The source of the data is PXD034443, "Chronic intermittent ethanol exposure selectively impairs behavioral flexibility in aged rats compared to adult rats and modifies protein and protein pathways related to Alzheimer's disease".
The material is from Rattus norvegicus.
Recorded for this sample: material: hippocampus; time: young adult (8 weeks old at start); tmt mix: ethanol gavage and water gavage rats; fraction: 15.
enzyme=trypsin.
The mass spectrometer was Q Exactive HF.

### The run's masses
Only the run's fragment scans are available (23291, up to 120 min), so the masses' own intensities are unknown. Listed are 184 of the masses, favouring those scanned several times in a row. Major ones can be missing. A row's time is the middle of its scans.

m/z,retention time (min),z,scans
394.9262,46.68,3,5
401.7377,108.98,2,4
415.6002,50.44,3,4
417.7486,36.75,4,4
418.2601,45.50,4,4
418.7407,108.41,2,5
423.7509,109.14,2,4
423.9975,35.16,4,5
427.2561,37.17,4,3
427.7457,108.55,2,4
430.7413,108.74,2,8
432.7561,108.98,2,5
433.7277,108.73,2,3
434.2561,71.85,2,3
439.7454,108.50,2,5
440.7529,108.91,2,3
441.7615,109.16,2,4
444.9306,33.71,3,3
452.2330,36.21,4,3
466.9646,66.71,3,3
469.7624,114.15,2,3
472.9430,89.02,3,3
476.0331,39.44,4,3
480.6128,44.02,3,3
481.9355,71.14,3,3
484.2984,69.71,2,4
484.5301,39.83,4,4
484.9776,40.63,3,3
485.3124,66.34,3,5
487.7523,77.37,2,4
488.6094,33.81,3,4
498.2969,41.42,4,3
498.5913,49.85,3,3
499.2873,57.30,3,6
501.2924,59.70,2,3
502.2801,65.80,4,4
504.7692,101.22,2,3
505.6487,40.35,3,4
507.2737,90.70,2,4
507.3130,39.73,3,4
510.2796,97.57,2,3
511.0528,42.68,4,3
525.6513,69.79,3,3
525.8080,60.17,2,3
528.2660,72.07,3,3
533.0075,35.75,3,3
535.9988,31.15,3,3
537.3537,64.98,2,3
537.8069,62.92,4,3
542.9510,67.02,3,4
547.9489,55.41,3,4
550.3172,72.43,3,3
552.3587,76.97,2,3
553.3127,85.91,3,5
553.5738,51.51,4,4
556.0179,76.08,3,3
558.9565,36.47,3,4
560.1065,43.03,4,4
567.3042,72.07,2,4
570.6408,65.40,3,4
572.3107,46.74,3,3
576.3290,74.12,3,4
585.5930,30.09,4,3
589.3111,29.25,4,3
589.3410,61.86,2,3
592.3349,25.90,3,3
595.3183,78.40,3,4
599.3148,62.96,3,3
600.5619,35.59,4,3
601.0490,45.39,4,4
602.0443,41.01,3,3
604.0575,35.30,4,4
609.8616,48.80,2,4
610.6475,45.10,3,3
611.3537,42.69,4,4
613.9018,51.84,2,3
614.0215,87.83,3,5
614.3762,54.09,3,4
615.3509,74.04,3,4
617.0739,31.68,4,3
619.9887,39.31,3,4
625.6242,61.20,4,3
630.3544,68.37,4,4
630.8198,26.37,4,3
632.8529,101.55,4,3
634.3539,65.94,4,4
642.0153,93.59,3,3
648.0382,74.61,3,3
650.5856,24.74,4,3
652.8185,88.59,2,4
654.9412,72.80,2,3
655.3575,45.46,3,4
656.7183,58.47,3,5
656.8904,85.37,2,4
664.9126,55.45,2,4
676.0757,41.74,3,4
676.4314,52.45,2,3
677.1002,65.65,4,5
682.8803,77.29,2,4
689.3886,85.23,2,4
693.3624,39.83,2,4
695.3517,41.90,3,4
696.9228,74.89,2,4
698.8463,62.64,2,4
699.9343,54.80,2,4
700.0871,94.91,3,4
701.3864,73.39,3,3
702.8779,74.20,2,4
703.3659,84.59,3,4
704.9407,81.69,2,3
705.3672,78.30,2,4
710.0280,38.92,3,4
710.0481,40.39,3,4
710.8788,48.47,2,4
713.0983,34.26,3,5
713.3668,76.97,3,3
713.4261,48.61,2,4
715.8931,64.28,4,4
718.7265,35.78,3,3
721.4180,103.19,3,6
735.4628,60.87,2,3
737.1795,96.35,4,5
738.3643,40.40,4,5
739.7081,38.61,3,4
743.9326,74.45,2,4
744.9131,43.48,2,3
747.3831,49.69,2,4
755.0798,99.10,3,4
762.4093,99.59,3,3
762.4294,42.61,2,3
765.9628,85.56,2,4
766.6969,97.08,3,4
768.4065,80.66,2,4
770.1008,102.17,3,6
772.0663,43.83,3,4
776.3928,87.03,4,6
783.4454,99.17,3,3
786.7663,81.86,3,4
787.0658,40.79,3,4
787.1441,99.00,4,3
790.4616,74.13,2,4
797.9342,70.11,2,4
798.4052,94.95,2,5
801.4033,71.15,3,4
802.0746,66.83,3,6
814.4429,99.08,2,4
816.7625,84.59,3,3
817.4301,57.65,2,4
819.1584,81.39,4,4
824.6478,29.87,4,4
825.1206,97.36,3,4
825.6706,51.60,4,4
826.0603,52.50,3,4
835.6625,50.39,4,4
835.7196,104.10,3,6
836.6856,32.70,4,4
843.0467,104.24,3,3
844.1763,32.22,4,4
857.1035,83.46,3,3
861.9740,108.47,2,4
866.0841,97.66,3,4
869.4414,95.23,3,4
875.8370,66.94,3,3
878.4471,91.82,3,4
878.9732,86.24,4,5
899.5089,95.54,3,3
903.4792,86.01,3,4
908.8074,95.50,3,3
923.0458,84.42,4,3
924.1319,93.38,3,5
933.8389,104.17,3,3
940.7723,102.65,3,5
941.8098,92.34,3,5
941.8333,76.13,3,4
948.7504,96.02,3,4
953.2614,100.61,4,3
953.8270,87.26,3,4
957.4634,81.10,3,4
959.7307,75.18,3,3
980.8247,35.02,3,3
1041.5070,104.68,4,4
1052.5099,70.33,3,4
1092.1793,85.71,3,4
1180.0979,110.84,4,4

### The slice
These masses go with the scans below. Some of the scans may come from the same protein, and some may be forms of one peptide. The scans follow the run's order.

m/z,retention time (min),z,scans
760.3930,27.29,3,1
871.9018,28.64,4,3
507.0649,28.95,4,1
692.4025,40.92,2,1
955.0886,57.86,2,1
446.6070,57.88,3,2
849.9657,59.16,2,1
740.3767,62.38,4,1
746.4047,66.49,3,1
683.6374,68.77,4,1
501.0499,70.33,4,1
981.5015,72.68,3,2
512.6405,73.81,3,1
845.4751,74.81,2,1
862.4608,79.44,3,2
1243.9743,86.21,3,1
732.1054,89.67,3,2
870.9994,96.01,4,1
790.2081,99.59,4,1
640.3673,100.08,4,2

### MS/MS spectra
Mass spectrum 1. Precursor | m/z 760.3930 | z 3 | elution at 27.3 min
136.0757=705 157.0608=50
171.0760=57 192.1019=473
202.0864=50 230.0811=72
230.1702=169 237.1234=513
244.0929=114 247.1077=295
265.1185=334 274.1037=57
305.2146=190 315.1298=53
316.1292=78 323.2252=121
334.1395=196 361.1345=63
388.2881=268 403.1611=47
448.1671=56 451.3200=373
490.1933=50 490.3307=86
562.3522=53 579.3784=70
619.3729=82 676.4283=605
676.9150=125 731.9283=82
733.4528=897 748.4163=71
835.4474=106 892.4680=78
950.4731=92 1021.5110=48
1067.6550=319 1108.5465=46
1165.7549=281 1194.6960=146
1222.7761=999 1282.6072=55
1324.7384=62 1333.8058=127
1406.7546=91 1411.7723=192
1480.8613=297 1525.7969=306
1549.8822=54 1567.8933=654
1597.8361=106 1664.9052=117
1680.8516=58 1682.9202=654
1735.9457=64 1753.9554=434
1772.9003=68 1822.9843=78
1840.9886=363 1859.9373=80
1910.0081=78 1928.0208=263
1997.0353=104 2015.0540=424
Likeliest peptide: YTSSSADSEEGK(+304.21)GPQK(+304.21) (99%)
Source protein: Teneurin transmembrane protein 4 (Tenm4, A0ABK0LJN5)
Fragment ions:
136.0757: immonium Y
237.1234: a2
247.1077: b2-18
265.1185: b2
274.1037: int. SAD
305.2146: cleaved tag
334.1395: b3-18
361.1345: int. SSAD
451.3200: y1
490.3307: int. GK(+304.21)
562.3522: y2-17
579.3784: y2
619.3729: int. EGK(+304.21)
676.4283: y3
731.9283: y8-18^2+
733.4528: y4
748.4163: int. EEGK(+304.21)
1165.7549: y5
1222.7761: y6
1333.8058: y7-18
1480.8613: y8
1549.8822: y9-18
1567.8933: y9
1664.9052: y10-18
1682.9202: y10
1735.9457: y11-18
1753.9554: y11
1822.9843: y12-18
1840.9886: y12
1910.0081: y13-18
1928.0208: y13
1997.0353: y14-18
2015.0540: y14

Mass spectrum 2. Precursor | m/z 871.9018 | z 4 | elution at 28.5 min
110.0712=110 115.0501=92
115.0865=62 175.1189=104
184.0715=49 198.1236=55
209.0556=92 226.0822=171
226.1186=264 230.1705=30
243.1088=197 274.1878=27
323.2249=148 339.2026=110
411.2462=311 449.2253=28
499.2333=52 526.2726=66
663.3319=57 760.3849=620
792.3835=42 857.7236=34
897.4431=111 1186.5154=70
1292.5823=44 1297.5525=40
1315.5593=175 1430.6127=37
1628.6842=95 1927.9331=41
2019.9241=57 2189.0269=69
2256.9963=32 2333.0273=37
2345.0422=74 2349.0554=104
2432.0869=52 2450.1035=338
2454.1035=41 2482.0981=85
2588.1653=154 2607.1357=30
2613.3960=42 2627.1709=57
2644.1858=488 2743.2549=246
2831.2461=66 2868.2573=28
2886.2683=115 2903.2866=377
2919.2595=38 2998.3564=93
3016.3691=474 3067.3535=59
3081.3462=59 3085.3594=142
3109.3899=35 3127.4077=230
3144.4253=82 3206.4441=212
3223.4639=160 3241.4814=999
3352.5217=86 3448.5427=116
Likeliest peptide: (+304.21)-NQPQLC(+57.02)VGHTC(+57.02)GLSPTDEC(+57.02)EHPHDHVR (90%)
Source protein: Disks large-associated protein 2 (Dlgap2, P97837)
Fragment ions:
110.0712: immonium H
175.1189: y1
274.1878: y2
339.2026: int. PQL
411.2462: y3
449.2253: y7^2+
499.2333: int. PQLC(+57.02)
526.2726: y4
663.3319: y5
760.3849: y6
897.4431: y7
1186.5154: y9
1297.5525: y10-18
1315.5593: y10
1628.6842: y13
2588.1653: b20

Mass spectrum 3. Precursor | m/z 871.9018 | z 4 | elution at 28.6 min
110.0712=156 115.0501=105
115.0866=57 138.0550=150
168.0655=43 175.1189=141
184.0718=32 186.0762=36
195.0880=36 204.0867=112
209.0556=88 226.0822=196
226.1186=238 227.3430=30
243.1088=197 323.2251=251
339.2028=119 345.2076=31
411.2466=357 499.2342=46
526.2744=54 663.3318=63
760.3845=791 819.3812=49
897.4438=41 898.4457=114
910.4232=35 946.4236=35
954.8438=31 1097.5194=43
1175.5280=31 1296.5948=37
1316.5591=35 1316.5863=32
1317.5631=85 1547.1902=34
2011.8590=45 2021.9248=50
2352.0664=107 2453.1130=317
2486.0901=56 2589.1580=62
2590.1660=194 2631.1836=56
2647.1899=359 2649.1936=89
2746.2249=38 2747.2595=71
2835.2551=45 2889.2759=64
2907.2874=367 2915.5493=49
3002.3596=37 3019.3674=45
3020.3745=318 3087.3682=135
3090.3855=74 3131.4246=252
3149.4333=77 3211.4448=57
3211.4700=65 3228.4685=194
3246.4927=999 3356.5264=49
The same precursor as scan 2 and at about the same time. Recurring here: that scan's y1, y3, y4, y5, y6 and y7.
Likeliest peptide: (+304.21)-NQPQLC(+57.02)VGHTC(+57.02)GLSPTDEC(+57.02)EHPHDHVR (90%)
Source protein: Disks large-associated protein 2 (Dlgap2, P97837)
Fragment ions:
110.0712: immonium H
175.1189: y1
339.2028: int. PQL
411.2466: y3
499.2342: int. PQLC(+57.02)
526.2744: y4
663.3318: y5
760.3845: y6
897.4438: y7

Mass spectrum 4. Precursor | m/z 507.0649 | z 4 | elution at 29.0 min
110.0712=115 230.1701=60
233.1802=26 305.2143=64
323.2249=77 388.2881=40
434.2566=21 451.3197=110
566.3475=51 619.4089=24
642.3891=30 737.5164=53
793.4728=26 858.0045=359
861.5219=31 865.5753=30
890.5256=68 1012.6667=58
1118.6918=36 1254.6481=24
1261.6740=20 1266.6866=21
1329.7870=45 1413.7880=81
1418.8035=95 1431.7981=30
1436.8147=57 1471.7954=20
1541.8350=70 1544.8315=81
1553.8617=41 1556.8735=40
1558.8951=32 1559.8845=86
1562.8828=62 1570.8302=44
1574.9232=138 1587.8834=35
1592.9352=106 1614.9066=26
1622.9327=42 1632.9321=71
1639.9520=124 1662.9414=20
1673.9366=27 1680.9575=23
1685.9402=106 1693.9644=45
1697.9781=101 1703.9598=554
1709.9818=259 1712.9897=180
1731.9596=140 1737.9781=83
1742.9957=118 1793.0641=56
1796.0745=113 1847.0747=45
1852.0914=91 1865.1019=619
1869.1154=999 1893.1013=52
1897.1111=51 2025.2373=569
Likeliest peptide: (+304.21)-K(+304.21)QNRPGGLDK(+304.21) (90%)
Source protein: cGMP-inhibited 3',5'-cyclic phosphodiesterase 3A (Pde3a, Q62865)
Fragment ions:
305.2143: cleaved tag
451.3197: y1
566.3475: y2
737.5164: b1
793.4728: y5
865.5753: b2
890.5256: y6
1118.6918: b4-17
1329.7870: b7-17
1574.9232: b9
2025.2373: precursor

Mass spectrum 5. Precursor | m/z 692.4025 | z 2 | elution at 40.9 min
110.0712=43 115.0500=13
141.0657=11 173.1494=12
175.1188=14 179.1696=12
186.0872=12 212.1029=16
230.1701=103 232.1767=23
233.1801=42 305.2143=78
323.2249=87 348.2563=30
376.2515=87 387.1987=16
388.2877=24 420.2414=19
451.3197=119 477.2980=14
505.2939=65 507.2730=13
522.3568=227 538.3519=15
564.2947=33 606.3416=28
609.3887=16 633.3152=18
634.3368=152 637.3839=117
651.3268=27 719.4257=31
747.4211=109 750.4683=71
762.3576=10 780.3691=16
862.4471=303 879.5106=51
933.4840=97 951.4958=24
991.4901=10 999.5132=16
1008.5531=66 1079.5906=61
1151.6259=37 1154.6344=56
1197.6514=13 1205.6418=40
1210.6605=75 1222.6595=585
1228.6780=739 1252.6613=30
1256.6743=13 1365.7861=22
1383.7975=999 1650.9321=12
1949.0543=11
Likeliest peptide: (+304.21)-AEEIDAK(+304.21) (99%)
Source protein: V-type proton ATPase subunit E 1 (Atp6v1e1, Q6PCU2)
Fragment ions:
305.2143: cleaved tag
348.2563: a1
376.2515: b1
451.3197: y1
477.2980: a2
505.2939: b2
522.3568: y2
606.3416: a3
634.3368: b3
637.3839: y3
719.4257: a4
747.4211: b4
750.4683: y4
862.4471: b5
879.5106: y5
933.4840: b6
1008.5531: y6
1383.7975: precursor

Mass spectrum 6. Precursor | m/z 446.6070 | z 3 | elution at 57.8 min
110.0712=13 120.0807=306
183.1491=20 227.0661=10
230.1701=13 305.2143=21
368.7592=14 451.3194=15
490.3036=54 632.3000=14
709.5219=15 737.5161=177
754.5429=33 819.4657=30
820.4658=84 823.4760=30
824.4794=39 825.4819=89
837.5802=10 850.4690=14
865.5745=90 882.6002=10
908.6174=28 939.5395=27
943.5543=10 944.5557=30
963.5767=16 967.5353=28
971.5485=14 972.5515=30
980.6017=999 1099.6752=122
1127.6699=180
Likeliest peptide: not identified

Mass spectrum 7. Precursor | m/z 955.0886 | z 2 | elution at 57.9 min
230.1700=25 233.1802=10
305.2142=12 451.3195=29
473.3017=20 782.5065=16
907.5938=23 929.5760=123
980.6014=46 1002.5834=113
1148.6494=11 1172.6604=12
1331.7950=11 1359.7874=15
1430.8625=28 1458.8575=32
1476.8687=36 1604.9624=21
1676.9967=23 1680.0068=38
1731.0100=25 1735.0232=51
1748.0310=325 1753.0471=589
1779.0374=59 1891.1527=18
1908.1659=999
Likeliest peptide: (+304.21)-K(+304.21)QDFPLVK(+304.21) with a sodium ion in place of a proton (+21.982 Da); the site is not settled (40%)
Source protein: V-type proton ATPase subunit E 1 (Atp6v1e1, Q6PCU2), if the peptide is right
Fragment ions:
305.2142: cleaved tag
451.3195: y1
907.5938: y5
1002.5834: b3
1172.6604: y7
1331.7950: a6
1359.7874: b6
1430.8625: a7
1458.8575: b7

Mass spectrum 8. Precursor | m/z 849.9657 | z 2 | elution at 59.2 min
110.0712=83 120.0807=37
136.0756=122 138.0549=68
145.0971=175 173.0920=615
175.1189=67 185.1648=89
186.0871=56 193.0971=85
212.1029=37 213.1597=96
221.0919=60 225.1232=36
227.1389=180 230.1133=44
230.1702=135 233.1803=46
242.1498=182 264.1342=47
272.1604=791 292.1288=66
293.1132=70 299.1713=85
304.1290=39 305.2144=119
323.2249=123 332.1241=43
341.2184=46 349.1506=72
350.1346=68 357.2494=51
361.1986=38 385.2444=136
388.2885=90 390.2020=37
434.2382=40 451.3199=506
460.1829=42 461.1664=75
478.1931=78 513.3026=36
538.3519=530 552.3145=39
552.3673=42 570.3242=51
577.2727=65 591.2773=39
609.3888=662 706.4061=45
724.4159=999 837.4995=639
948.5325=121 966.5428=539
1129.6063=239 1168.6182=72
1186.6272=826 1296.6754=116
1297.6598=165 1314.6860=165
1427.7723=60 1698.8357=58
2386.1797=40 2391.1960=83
Likeliest peptide: TAVLQGYEIDASK(+304.21) (99%)
Source protein: Teneurin transmembrane protein 4 (Tenm4, A0ABK0LJN5)
Fragment ions:
136.0756: immonium Y
145.0971: a2
173.0920: b2
185.1648: int. VL-28
186.0871: int. QG
193.0971: int. GY-28
213.1597: int. VL
221.0919: int. GY
242.1498: int. LQ
272.1604: b3
293.1132: int. YE
299.1713: int. LQG
305.2144: cleaved tag
332.1241: int. GYE-18
341.2184: int. VLQ
349.1506: int. QGY
350.1346: int. GYE
357.2494: a4
385.2444: b4
451.3199: y1
478.1931: int. QGYE
513.3026: b5
538.3519: y2
552.3145: b6-18
570.3242: b6
609.3888: y3
706.4061: y4-18
724.4159: y4
837.4995: y5
948.5325: y6-18
966.5428: y6
1129.6063: y7
1168.6182: y8-18
1186.6272: y8
1296.6754: y9-18
1297.6598: y9-17
1314.6860: y9
1427.7723: y10

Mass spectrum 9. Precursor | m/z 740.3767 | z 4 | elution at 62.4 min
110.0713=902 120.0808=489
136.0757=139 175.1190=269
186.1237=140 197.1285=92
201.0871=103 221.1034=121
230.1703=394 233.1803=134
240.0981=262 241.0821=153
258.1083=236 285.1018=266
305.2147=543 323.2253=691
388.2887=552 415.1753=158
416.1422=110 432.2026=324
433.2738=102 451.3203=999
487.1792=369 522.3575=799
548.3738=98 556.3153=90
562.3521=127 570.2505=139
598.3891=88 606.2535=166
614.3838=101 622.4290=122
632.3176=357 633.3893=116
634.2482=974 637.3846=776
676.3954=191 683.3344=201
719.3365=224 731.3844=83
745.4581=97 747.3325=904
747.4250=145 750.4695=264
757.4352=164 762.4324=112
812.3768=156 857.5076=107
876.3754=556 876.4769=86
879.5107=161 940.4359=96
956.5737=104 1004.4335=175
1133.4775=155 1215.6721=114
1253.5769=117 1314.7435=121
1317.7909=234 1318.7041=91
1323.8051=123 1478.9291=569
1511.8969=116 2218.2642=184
Against scan 5, the neutral mass is about 1574.69 Da heavier. Recurring here: scan 5's y1, y2, y3, y4 and y5.
Likeliest peptide: HM(+15.99)MAFIEQEANEK(+304.21)AEEIDAK(+304.21) (90%)
Source protein: V-type proton ATPase subunit E 1 (Atp6v1e1, Q6PCU2)
Fragment ions:
110.0713: immonium H
120.0808: immonium F
201.0871: int. EA
221.1034: b2-64
240.0981: int. EQ-18
258.1083: int. EQ
285.1018: b2
305.2147: cleaved tag
416.1422: b3
451.3203: y1
487.1792: b4
522.3575: y2
562.3521: int. EK(+304.21)
570.2505: b5-64
606.2535: a5
633.3893: int. EK(+304.21)A
634.2482: b5
637.3846: y3
676.3954: int. NEK(+304.21)
683.3344: b6-64
719.3365: a6
747.3325: b6
750.4695: y4
762.4324: int. EK(+304.21)AE
812.3768: b7-64
876.3754: b7
879.5107: y5
940.4359: b8-64
1004.4335: b8
1133.4775: b9
1511.8969: y8

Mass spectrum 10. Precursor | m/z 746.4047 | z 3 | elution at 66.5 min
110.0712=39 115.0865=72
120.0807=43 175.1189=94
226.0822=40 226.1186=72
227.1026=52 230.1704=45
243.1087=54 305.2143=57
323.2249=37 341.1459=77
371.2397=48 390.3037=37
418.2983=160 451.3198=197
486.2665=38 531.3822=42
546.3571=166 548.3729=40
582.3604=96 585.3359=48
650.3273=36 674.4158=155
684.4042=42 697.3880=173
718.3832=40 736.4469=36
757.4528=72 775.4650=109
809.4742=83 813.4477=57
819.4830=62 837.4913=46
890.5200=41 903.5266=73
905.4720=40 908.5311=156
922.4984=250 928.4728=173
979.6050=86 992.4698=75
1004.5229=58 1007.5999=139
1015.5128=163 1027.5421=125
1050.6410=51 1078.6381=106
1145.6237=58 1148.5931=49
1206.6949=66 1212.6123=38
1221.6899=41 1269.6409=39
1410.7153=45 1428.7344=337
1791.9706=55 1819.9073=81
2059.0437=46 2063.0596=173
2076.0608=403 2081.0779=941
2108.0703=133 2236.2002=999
Likeliest peptide: (+304.21)-ILYDQAGRPSLWSPSSR (90%)
Source protein: Teneurin transmembrane protein 4 (Tenm4, A0ABK0LJN5)
Fragment ions:
175.1189: y1
305.2143: cleaved tag
390.3037: a1
418.2983: b1
531.3822: b2
809.4742: b4
1212.6123: y11-17
1221.6899: b8
1410.7153: y13-18
1428.7344: y13
1791.9706: b13
1819.9073: y16
Another precursor seems to contribute: (+304.21)-LQQTQNQVDEVVDIM(+15.99)R [z=3] - b2 546.3571, b3 674.4158, b4 775.4650, b5 903.5266, y8 992.4698, b7 1145.6237

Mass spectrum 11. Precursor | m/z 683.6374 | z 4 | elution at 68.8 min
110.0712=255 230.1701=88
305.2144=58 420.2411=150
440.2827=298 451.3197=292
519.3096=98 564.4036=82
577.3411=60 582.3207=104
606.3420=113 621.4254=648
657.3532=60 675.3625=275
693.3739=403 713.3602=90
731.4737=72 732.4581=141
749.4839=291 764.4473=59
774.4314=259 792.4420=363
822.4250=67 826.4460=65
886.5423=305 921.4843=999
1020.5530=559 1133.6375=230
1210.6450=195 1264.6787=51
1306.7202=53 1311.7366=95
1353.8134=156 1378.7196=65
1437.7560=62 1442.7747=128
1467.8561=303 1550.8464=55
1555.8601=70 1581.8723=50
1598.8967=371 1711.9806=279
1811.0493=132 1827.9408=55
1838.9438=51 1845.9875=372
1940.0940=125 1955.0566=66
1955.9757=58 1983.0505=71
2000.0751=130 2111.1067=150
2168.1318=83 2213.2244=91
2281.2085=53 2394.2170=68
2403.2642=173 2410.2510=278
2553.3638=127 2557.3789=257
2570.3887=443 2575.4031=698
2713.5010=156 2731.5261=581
Likeliest peptide: no reliable match

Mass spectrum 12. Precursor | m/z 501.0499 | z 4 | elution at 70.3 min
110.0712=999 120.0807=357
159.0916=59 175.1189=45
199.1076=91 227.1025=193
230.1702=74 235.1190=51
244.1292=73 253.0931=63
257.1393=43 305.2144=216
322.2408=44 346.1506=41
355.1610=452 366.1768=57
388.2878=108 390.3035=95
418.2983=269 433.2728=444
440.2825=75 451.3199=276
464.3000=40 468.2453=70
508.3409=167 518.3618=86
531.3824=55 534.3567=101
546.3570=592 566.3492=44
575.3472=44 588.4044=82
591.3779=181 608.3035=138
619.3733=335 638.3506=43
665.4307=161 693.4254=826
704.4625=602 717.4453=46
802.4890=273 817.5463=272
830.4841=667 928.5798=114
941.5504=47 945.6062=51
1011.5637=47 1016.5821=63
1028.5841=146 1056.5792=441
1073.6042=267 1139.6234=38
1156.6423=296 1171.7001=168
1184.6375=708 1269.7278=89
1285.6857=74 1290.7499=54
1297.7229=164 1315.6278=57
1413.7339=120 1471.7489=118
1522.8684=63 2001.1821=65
Likeliest peptide: (+304.21)-QLFHPEQLIT(-18.01)GK(+304.21) (90%)
Source protein: Tubulin alpha-1A chain (Tuba1a, P68370) (or a close relative)
Fragment ions:
110.0712: immonium H
120.0807: immonium F
199.1076: int. PE-28
227.1025: int. PE
235.1190: int. HP
305.2144: cleaved tag
355.1610: int. PEQ
433.2728: b1
451.3199: y1
464.3000: y6-18^2+
468.2453: int. PEQL
508.3409: y2
518.3618: a2
546.3570: b2
591.3779: y3
665.4307: a3
693.4254: b3
704.4625: y4
802.4890: a4
817.5463: y5
830.4841: b4
928.5798: y6-17
945.6062: y6
1028.5841: a6
1056.5792: b6
1156.6423: a7
1171.7001: y8
1184.6375: b7
1269.7278: a8
1290.7499: y9-18
1297.7229: b8
2001.1821: precursor

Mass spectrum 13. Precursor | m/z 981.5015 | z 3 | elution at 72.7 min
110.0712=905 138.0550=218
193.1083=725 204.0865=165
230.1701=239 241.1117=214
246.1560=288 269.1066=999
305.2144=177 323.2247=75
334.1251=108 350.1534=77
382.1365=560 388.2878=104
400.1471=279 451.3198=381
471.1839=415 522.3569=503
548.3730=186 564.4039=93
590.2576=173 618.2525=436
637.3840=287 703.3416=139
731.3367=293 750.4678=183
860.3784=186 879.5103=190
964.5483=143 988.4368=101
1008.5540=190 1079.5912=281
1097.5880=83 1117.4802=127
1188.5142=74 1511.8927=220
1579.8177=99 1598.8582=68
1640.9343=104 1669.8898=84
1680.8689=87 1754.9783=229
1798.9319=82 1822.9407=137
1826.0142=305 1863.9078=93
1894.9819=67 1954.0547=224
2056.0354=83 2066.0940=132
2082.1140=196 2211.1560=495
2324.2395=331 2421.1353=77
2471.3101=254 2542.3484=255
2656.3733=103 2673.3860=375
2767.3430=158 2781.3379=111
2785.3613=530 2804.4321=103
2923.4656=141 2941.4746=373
Relative to scan 9, the neutral mass is about 16.00 Da lighter. The peaks in common include that scan's y1, y2, y3, y4, y5 and y8. Moved by the same mass: that scan's b2 to 269.1066, b3 to 400.1471, b4 to 471.1839, b5 to 618.2525, b6 to 731.3367.
Likeliest peptide: HMMAFIEQEANEK(+304.21)AEEIDAK(+304.21) (99%)
Source protein: V-type proton ATPase subunit E 1 (Atp6v1e1, Q6PCU2)
Fragment ions:
110.0712: immonium H
241.1117: a2
269.1066: b2
305.2144: cleaved tag
334.1251: int. MMA
350.1534: int. MAF
382.1365: b3-18
400.1471: b3
451.3198: y1
471.1839: b4
522.3569: y2
590.2576: a5
618.2525: b5
637.3840: y3
703.3416: a6
731.3367: b6
750.4678: y4
860.3784: b7
879.5103: y5
988.4368: b8
1008.5540: y6
1079.5912: y7
1117.4802: b9
1188.5142: b10
1511.8927: y8
1640.9343: y9
1754.9783: y10
1826.0142: y11
1863.9078: b13
2066.0940: y13-17
2421.1353: b18
2656.3733: y18-18

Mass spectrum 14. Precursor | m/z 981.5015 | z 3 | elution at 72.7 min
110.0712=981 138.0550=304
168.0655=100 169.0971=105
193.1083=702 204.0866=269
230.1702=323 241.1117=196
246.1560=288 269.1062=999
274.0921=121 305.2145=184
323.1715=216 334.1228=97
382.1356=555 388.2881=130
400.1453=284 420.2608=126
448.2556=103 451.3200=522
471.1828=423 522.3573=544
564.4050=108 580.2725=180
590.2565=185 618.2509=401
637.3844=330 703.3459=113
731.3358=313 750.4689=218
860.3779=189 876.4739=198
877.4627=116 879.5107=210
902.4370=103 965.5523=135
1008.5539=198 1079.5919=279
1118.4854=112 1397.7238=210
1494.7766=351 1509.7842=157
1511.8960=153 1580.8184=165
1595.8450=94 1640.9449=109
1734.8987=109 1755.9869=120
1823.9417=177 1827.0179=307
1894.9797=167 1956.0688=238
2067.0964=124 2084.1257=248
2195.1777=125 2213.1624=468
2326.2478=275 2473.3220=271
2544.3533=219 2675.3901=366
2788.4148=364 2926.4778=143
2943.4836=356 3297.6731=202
Same precursor as scan 13 and at about the same time. Shared peaks include that scan's y2, y3, y4, y5, y6, y7, y8 and y9.
Likeliest peptide: HMMAFIEQEANEK(+304.21)AEEIDAK(+304.21) (99%)
Source protein: V-type proton ATPase subunit E 1 (Atp6v1e1, Q6PCU2)
Fragment ions:
110.0712: immonium H
241.1117: a2
269.1062: b2
305.2145: cleaved tag
334.1228: int. MMA
382.1356: b3-18
400.1453: b3
451.3200: y1
471.1828: b4
522.3573: y2
590.2565: a5
618.2509: b5
637.3844: y3
703.3459: a6
731.3358: b6
750.4689: y4
860.3779: b7
879.5107: y5
1008.5539: y6
1079.5919: y7
1511.8960: y8
1640.9449: y9
2788.4148: y19-17

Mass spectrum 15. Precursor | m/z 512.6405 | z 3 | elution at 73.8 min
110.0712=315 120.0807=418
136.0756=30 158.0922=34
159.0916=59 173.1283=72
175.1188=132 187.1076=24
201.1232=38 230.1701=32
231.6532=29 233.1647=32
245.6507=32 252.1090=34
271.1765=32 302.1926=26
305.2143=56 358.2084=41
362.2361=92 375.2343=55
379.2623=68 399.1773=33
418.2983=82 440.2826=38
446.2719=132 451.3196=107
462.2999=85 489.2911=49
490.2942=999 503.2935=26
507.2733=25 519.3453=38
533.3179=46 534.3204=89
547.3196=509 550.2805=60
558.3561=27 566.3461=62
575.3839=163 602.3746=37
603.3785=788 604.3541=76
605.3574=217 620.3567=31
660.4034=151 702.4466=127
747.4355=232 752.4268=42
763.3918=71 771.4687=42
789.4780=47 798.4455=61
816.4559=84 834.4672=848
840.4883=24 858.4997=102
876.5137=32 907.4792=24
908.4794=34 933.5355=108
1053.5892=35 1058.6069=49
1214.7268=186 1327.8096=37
Likeliest peptide: (+304.21)-GQIVSSITASLR (99%)
Source protein: Tubulin alpha-1A chain (Tuba1a, P68370) (or a close relative)
Fragment ions:
158.0922: y1-17
173.1283: int. SI-28
175.1188: y1
187.1076: int. VS
201.1232: int. SI
271.1765: y2-17
305.2143: cleaved tag
358.2084: y3-17
362.2361: b1
375.2343: y3
446.2719: y4
462.2999: a2
490.2942: b2
547.3196: y5
575.3839: a3
603.3785: b3
660.4034: y6
702.4466: b4
747.4355: y7
771.4687: b5-18
789.4780: b5
816.4559: y8-18
834.4672: y8
858.4997: b6-18
876.5137: b6
933.5355: y9

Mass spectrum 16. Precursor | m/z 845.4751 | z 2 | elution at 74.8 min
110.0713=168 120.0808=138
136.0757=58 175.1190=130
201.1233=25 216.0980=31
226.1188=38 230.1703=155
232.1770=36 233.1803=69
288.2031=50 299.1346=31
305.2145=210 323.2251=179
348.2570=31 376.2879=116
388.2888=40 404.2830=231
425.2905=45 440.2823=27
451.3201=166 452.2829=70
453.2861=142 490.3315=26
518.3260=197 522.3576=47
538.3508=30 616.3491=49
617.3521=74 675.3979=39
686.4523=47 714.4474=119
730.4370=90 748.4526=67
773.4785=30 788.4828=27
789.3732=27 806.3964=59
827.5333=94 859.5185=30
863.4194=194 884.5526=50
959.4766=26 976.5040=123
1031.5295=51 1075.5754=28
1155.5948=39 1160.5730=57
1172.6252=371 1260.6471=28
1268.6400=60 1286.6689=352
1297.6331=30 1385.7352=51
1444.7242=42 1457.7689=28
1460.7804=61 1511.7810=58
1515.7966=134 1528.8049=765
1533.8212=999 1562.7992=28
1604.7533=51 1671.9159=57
Likeliest peptide: (+304.21)-VNPVLGPQMFQR (99%)
Source protein: Importin N-terminal domain-containing protein (Ipo11, A0ABK0LEZ4)
Fragment ions:
120.0808: immonium F
175.1190: y1
305.2145: cleaved tag
376.2879: a1
404.2830: b1
490.3315: a2
518.3260: b2
686.4523: a4
714.4474: b4
789.3732: y6-17
806.3964: y6
827.5333: b5
863.4194: y7
884.5526: b6
959.4766: y8-17
976.5040: y8
1075.5754: y9
1155.5948: y10-17
1172.6252: y10
1286.6689: y11

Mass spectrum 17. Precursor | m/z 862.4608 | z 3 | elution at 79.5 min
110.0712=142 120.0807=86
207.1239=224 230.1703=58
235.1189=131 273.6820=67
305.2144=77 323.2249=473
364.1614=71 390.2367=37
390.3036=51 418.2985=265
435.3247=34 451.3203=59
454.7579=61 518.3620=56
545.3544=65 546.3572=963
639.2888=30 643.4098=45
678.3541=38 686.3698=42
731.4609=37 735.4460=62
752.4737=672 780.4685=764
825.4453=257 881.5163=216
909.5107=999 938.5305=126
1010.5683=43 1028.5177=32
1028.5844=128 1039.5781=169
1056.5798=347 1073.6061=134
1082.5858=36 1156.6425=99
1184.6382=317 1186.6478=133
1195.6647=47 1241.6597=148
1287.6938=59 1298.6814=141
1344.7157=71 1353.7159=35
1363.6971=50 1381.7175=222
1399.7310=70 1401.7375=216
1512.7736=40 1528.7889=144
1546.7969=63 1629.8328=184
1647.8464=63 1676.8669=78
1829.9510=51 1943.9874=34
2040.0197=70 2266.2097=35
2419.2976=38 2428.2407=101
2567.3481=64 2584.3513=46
Likeliest peptide: no reliable match

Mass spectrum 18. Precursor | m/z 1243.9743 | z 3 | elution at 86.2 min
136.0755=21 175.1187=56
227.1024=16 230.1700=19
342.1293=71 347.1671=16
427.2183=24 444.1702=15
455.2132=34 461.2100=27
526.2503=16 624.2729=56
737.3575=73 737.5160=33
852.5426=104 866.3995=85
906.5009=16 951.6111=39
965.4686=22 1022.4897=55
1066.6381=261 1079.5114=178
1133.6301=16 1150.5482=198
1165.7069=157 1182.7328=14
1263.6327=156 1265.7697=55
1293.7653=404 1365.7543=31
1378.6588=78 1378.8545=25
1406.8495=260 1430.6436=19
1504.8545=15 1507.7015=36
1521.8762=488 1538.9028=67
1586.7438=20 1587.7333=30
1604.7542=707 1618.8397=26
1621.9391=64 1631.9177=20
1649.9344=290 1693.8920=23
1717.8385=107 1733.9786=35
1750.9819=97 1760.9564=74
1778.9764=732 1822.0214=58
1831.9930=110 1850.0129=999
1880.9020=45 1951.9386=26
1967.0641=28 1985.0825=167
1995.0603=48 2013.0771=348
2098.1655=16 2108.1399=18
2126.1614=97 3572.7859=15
Likeliest peptide: (+304.21)-K(+304.21)DVDVQIDQEAYLPEDIAGGVEIYNGDR (99%)
Source protein: a variant or close relative of V-type proton ATPase subunit E 1 (Atp6v1e1, Q6PCU2)
Fragment ions:
136.0755: immonium Y
175.1187: y1
227.1024: int. PE
342.1293: int. PED
347.1671: y3
444.1702: int. DQEA
455.2132: int. LPED
461.2100: y4
526.2503: int. PEDIA
624.2729: y5
737.3575: y6
737.5160: b1
852.5426: b2
866.3995: y7
951.6111: b3
965.4686: y8
1022.4897: y9
1066.6381: b4
1079.5114: y10
1150.5482: y11
1165.7069: b5
1263.6327: y12
1265.7697: a6
1293.7653: b6
1378.6588: y13
1378.8545: a7
1406.8495: b7
1504.8545: b8-17
1507.7015: y14
1521.8762: b8
1586.7438: y15-18
1587.7333: y15-17
1604.7542: y15
1621.9391: a9
1631.9177: b9-18
1649.9344: b9
1717.8385: y16
1750.9819: a10
1760.9564: b10-18
1778.9764: b10
1822.0214: a11
1831.9930: b11-18
1850.0129: b11
1880.9020: y17
1951.9386: y18
1985.0825: a12
1995.0603: b12-18
2013.0771: b12
2098.1655: a13
2108.1399: b13-18
2126.1614: b13

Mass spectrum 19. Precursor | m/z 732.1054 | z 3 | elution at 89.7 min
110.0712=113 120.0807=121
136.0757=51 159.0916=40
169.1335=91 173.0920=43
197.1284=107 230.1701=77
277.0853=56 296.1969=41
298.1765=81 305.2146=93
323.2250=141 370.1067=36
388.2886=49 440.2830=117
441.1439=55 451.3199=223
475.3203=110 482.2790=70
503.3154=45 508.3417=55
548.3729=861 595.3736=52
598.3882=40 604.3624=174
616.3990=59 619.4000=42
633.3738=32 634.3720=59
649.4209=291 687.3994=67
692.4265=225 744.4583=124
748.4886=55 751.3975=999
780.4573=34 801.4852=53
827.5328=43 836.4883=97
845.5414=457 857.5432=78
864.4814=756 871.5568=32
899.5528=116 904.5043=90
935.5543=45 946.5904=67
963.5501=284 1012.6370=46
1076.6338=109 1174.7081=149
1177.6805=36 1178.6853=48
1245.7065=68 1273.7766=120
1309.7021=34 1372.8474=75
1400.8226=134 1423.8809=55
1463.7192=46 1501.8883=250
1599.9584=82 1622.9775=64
Likeliest peptide: (+304.21)-GLEM(+15.99)LVLTATPVTPK(+304.21) (99%)
Source protein: F-box protein 41 (Fbxo41, A0A0G2K9A9)
Fragment ions:
169.1335: int. PV-28
173.0920: int. TA
197.1284: int. PV
277.0853: int. EM(+15.99)
298.1765: int. TPV
305.2146: cleaved tag
451.3199: y1
475.3203: b2
548.3729: y2
604.3624: b3
649.4209: y3
687.3994: b4-64
748.4886: y4
751.3975: b4
827.5328: y5-18
836.4883: a5
845.5414: y5
864.4814: b5
899.5528: b6-64
935.5543: a6
946.5904: y6
963.5501: b6
1012.6370: b7-64
1076.6338: b7
1177.6805: b8
1178.6853: b8 13C

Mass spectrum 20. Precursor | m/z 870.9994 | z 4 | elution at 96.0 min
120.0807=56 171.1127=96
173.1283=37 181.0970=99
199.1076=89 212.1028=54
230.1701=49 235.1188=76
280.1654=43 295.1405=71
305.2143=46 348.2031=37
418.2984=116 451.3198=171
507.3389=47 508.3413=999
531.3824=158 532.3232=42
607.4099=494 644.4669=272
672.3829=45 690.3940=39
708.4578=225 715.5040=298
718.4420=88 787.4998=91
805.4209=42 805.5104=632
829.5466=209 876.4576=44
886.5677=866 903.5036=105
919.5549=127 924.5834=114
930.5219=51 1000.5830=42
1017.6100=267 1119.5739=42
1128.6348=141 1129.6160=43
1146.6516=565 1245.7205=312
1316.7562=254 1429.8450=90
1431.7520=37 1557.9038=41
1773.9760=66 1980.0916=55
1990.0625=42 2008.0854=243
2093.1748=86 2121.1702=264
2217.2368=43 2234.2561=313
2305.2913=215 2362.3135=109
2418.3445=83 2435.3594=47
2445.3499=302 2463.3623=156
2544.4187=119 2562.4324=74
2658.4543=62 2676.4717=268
Likeliest peptide: (+304.21)-LLLANGMEVALQSEPHLLAGTVNPTVGK(+304.21) (99%)
Source protein: Teneurin transmembrane protein 4 (Tenm4, A0ABK0LJN5)
Fragment ions:
171.1127: int. VA
181.0970: int. PT-18
199.1076: int. PT
212.1028: int. NP
235.1188: int. PH
305.2143: cleaved tag
348.2031: int. PHL
418.2984: b1
451.3198: y1
508.3413: y2
531.3824: b2
532.3232: int. PHLLA
607.4099: y3
644.4669: b3
708.4578: y4
715.5040: b4
787.4998: y5-18
805.5104: y5
829.5466: b5
886.5677: b6
919.5549: y6
1000.5830: b7-17
1017.6100: b7
1128.6348: b8-18
1129.6160: b8-17
1146.6516: b8
1245.7205: b9
1316.7562: b10
1429.8450: b11
1557.9038: b12
1773.9760: b14
1980.0916: a16
1990.0625: b16-18
2008.0854: b16
2093.1748: a17
2121.1702: b17
2217.2368: b18-17
2234.2561: b18
2305.2913: b19
2362.3135: b20
2435.3594: a21
2445.3499: b21-18
2463.3623: b21
2544.4187: b22-18
2562.4324: b22
2658.4543: b23-18
2676.4717: b23

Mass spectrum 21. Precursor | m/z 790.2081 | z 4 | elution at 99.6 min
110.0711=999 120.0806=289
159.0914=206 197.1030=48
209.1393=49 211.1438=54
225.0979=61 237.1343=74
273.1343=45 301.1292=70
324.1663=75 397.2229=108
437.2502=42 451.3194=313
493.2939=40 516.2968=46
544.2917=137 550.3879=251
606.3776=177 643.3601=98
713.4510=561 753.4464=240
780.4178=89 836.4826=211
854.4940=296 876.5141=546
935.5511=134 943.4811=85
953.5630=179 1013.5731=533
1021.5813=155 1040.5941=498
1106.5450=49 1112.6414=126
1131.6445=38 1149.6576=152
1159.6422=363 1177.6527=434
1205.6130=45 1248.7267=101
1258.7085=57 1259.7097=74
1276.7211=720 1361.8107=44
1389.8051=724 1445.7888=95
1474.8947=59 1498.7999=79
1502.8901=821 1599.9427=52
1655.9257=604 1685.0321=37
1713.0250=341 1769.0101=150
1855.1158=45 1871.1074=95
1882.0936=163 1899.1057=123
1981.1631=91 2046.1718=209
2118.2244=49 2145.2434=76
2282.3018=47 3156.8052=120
Likeliest peptide: (+304.21)-TSLFTVSHVIIPLWFVHYYVK(+304.21) (99%)
Source protein: NADH dehydrogenase [ubiquinone] 1 beta subcomplex subunit 6 (Ndufb6, A6IIR1)
Fragment ions:
110.0711: immonium H
120.0806: immonium F
159.0914: immonium W
197.1030: int. SH-28
209.1393: int. HV-28
211.1438: int. IP
225.0979: int. SH
237.1343: int. HV
273.1343: int. HY-28
301.1292: int. HY
324.1663: int. VSH
397.2229: int. PLW
437.2502: int. SHVI
451.3194: y1
493.2939: b2
544.2917: int. PLWF
550.3879: y2
606.3776: b3
643.3601: int. PLWFV
713.4510: y3
753.4464: b4
780.4178: int. PLWFVH
836.4826: b5-18
854.4940: b5
876.5141: y4
935.5511: b6-18
953.5630: b6
1013.5731: y5
1040.5941: b7
1112.6414: y6
1149.6576: a8
1159.6422: b8-18
1177.6527: b8
1248.7267: a9
1258.7085: b9-18
1259.7097: y7
1276.7211: b9
1361.8107: a10
1389.8051: b10
1445.7888: y8
1474.8947: a11
1502.8901: b11
1599.9427: b12
1655.9257: y10
1685.0321: a13
1713.0250: b13
1769.0101: y11
1871.1074: a14
1882.0936: y12
1899.1057: b14
1981.1631: y13
2046.1718: b15
2118.2244: y14
2145.2434: b16
2282.3018: b17

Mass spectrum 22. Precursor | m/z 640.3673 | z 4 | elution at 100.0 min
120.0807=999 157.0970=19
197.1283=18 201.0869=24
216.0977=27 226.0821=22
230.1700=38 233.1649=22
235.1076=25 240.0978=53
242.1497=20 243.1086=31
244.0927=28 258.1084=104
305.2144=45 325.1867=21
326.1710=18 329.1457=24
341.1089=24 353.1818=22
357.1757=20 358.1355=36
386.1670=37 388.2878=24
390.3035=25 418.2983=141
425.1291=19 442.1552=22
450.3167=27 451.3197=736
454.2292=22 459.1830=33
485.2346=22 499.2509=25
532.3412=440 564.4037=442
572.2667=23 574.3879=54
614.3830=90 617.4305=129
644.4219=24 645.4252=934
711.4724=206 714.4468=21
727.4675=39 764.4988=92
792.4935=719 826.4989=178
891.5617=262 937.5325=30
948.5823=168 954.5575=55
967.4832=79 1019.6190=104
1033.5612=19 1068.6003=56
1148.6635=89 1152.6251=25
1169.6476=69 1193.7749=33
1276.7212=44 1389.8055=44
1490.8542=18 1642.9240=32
Likeliest peptide: (+304.21)-INLFVGAEQLTNQDFLK(+304.21) (99%)
Source protein: Voltage-dependent calcium channel subunit alpha-2/delta-3 (Cacna2d3, Q8CFG5)
Fragment ions:
120.0807: immonium F
157.0970: int. VG
201.0869: int. AE
216.0977: int. TN
240.0978: int. EQ-18
242.1497: int. QL
243.1086: int. NQ
244.0927: int. QD
258.1084: int. EQ
305.2144: cleaved tag
329.1457: int. AEQ
357.1757: int. VGAE
358.1355: int. NQD
386.1670: int. GAEQ
390.3035: a1
418.2983: b1
451.3197: y1
459.1830: int. TNQD
532.3412: b2
564.4037: y2
617.4305: a3
645.4252: b3
711.4724: y3
764.4988: a4
792.4935: b4
826.4989: y4
891.5617: b5
937.5325: y5-17
948.5823: b6
954.5575: y5
1019.6190: b7
1068.6003: y6
1148.6635: b8
1152.6251: y7-17
1169.6476: y7
1276.7212: b9
1389.8055: b10
1490.8542: b11

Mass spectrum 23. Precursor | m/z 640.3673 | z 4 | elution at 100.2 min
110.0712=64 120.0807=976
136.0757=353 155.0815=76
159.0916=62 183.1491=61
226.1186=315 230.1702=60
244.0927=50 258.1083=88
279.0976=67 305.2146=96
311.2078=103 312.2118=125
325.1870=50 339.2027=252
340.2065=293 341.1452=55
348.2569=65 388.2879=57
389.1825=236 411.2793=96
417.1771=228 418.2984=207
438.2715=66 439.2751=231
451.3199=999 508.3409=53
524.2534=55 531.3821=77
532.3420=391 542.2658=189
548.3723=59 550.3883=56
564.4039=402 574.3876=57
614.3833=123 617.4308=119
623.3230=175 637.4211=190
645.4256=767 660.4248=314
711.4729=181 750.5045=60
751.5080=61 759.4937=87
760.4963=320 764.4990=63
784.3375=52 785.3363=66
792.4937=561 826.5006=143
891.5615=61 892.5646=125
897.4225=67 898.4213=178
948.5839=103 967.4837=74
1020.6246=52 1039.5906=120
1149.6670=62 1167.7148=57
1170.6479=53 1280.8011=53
Same precursor as scan 22 and at about the same time. The peaks in common include scan 22's b3, b4, b5, b6, y1, y2, y3 and y4.
Likeliest peptide: (+304.21)-INLFVGAEQLTNQDFLK(+304.21) (99%)
Source protein: Voltage-dependent calcium channel subunit alpha-2/delta-3 (Cacna2d3, Q8CFG5)
Fragment ions:
120.0807: immonium F
244.0927: int. QD
258.1083: int. EQ
305.2146: cleaved tag
418.2984: b1
451.3199: y1
532.3420: b2
564.4039: y2
617.4308: a3
645.4256: b3
711.4729: y3
764.4990: a4
792.4937: b4
826.5006: y4
891.5615: b5
948.5839: b6

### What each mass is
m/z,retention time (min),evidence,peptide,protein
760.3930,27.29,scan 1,YTSSSADSEEGK(+304.21)GPQK(+304.21),Tenm4
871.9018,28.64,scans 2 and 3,(+304.21)-NQPQLC(+57.02)VGHTC(+57.02)GLSPTDEC(+57.02)EHPHDHVR,Dlgap2
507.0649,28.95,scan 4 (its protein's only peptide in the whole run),(+304.21)-K(+304.21)QNRPGGLDK(+304.21),Pde3a (rests on one peptide)
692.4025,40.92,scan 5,(+304.21)-AEEIDAK(+304.21),Atp6v1e1
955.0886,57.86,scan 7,(+304.21)-K(+304.21)QDFPLVK(+304.21) with a sodium ion in place of a proton (+21.982 Da) (unlocalised) (only a guess),"Atp6v1e1, if the peptide is right"
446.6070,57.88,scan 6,unknown,-
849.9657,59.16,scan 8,TAVLQGYEIDASK(+304.21),Tenm4
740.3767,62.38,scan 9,HM(+15.99)MAFIEQEANEK(+304.21)AEEIDAK(+304.21),Atp6v1e1
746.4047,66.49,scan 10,(+304.21)-ILYDQAGRPSLWSPSSR,Tenm4
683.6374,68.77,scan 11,unknown,-
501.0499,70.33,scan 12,(+304.21)-QLFHPEQLIT(-18.01)GK(+304.21),Tuba1a (or a close relative)
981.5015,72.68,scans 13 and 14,HMMAFIEQEANEK(+304.21)AEEIDAK(+304.21),Atp6v1e1
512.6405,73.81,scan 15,(+304.21)-GQIVSSITASLR,Tuba1a (or a close relative)
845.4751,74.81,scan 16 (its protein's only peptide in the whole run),(+304.21)-VNPVLGPQMFQR,Ipo11 (rests on one peptide)
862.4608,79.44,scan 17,unknown,-
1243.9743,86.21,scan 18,(+304.21)-K(+304.21)DVDVQIDQEAYLPEDIAGGVEIYNGDR,a variant or close relative of Atp6v1e1
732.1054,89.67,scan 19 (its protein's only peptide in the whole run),(+304.21)-GLEM(+15.99)LVLTATPVTPK(+304.21),Fbxo41 (rests on one peptide)
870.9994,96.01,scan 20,(+304.21)-LLLANGMEVALQSEPHLLAGTVNPTVGK(+304.21),Tenm4
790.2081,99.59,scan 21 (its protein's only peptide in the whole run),(+304.21)-TSLFTVSHVIIPLWFVHYYVK(+304.21),Ndufb6 (rests on one peptide)
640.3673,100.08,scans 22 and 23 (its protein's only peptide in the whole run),(+304.21)-INLFVGAEQLTNQDFLK(+304.21),Cacna2d3 (rests on one peptide)

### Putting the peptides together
- Scans 1, 8, 10 and 20: 4 peptides of Teneurin transmembrane protein 4 (Tenm4, A0ABK0LJN5). These scans cover residues 47-62, 1250-1262, 1865-1892 and 1958-1974 of its 2864 residues.
- Scans 5, 9, 13, 14 and 18: 3 peptides of V-type proton ATPase subunit E 1 (Atp6v1e1, Q6PCU2) or of its close relatives. Scan 7 may belong here too.
- Scans 12 and 15: 2 peptides of Tubulin alpha-1A chain (Tuba1a, P68370). These scans cover residues 85-96 and 232-243 of its 451 residues. Each could also come from a close relative.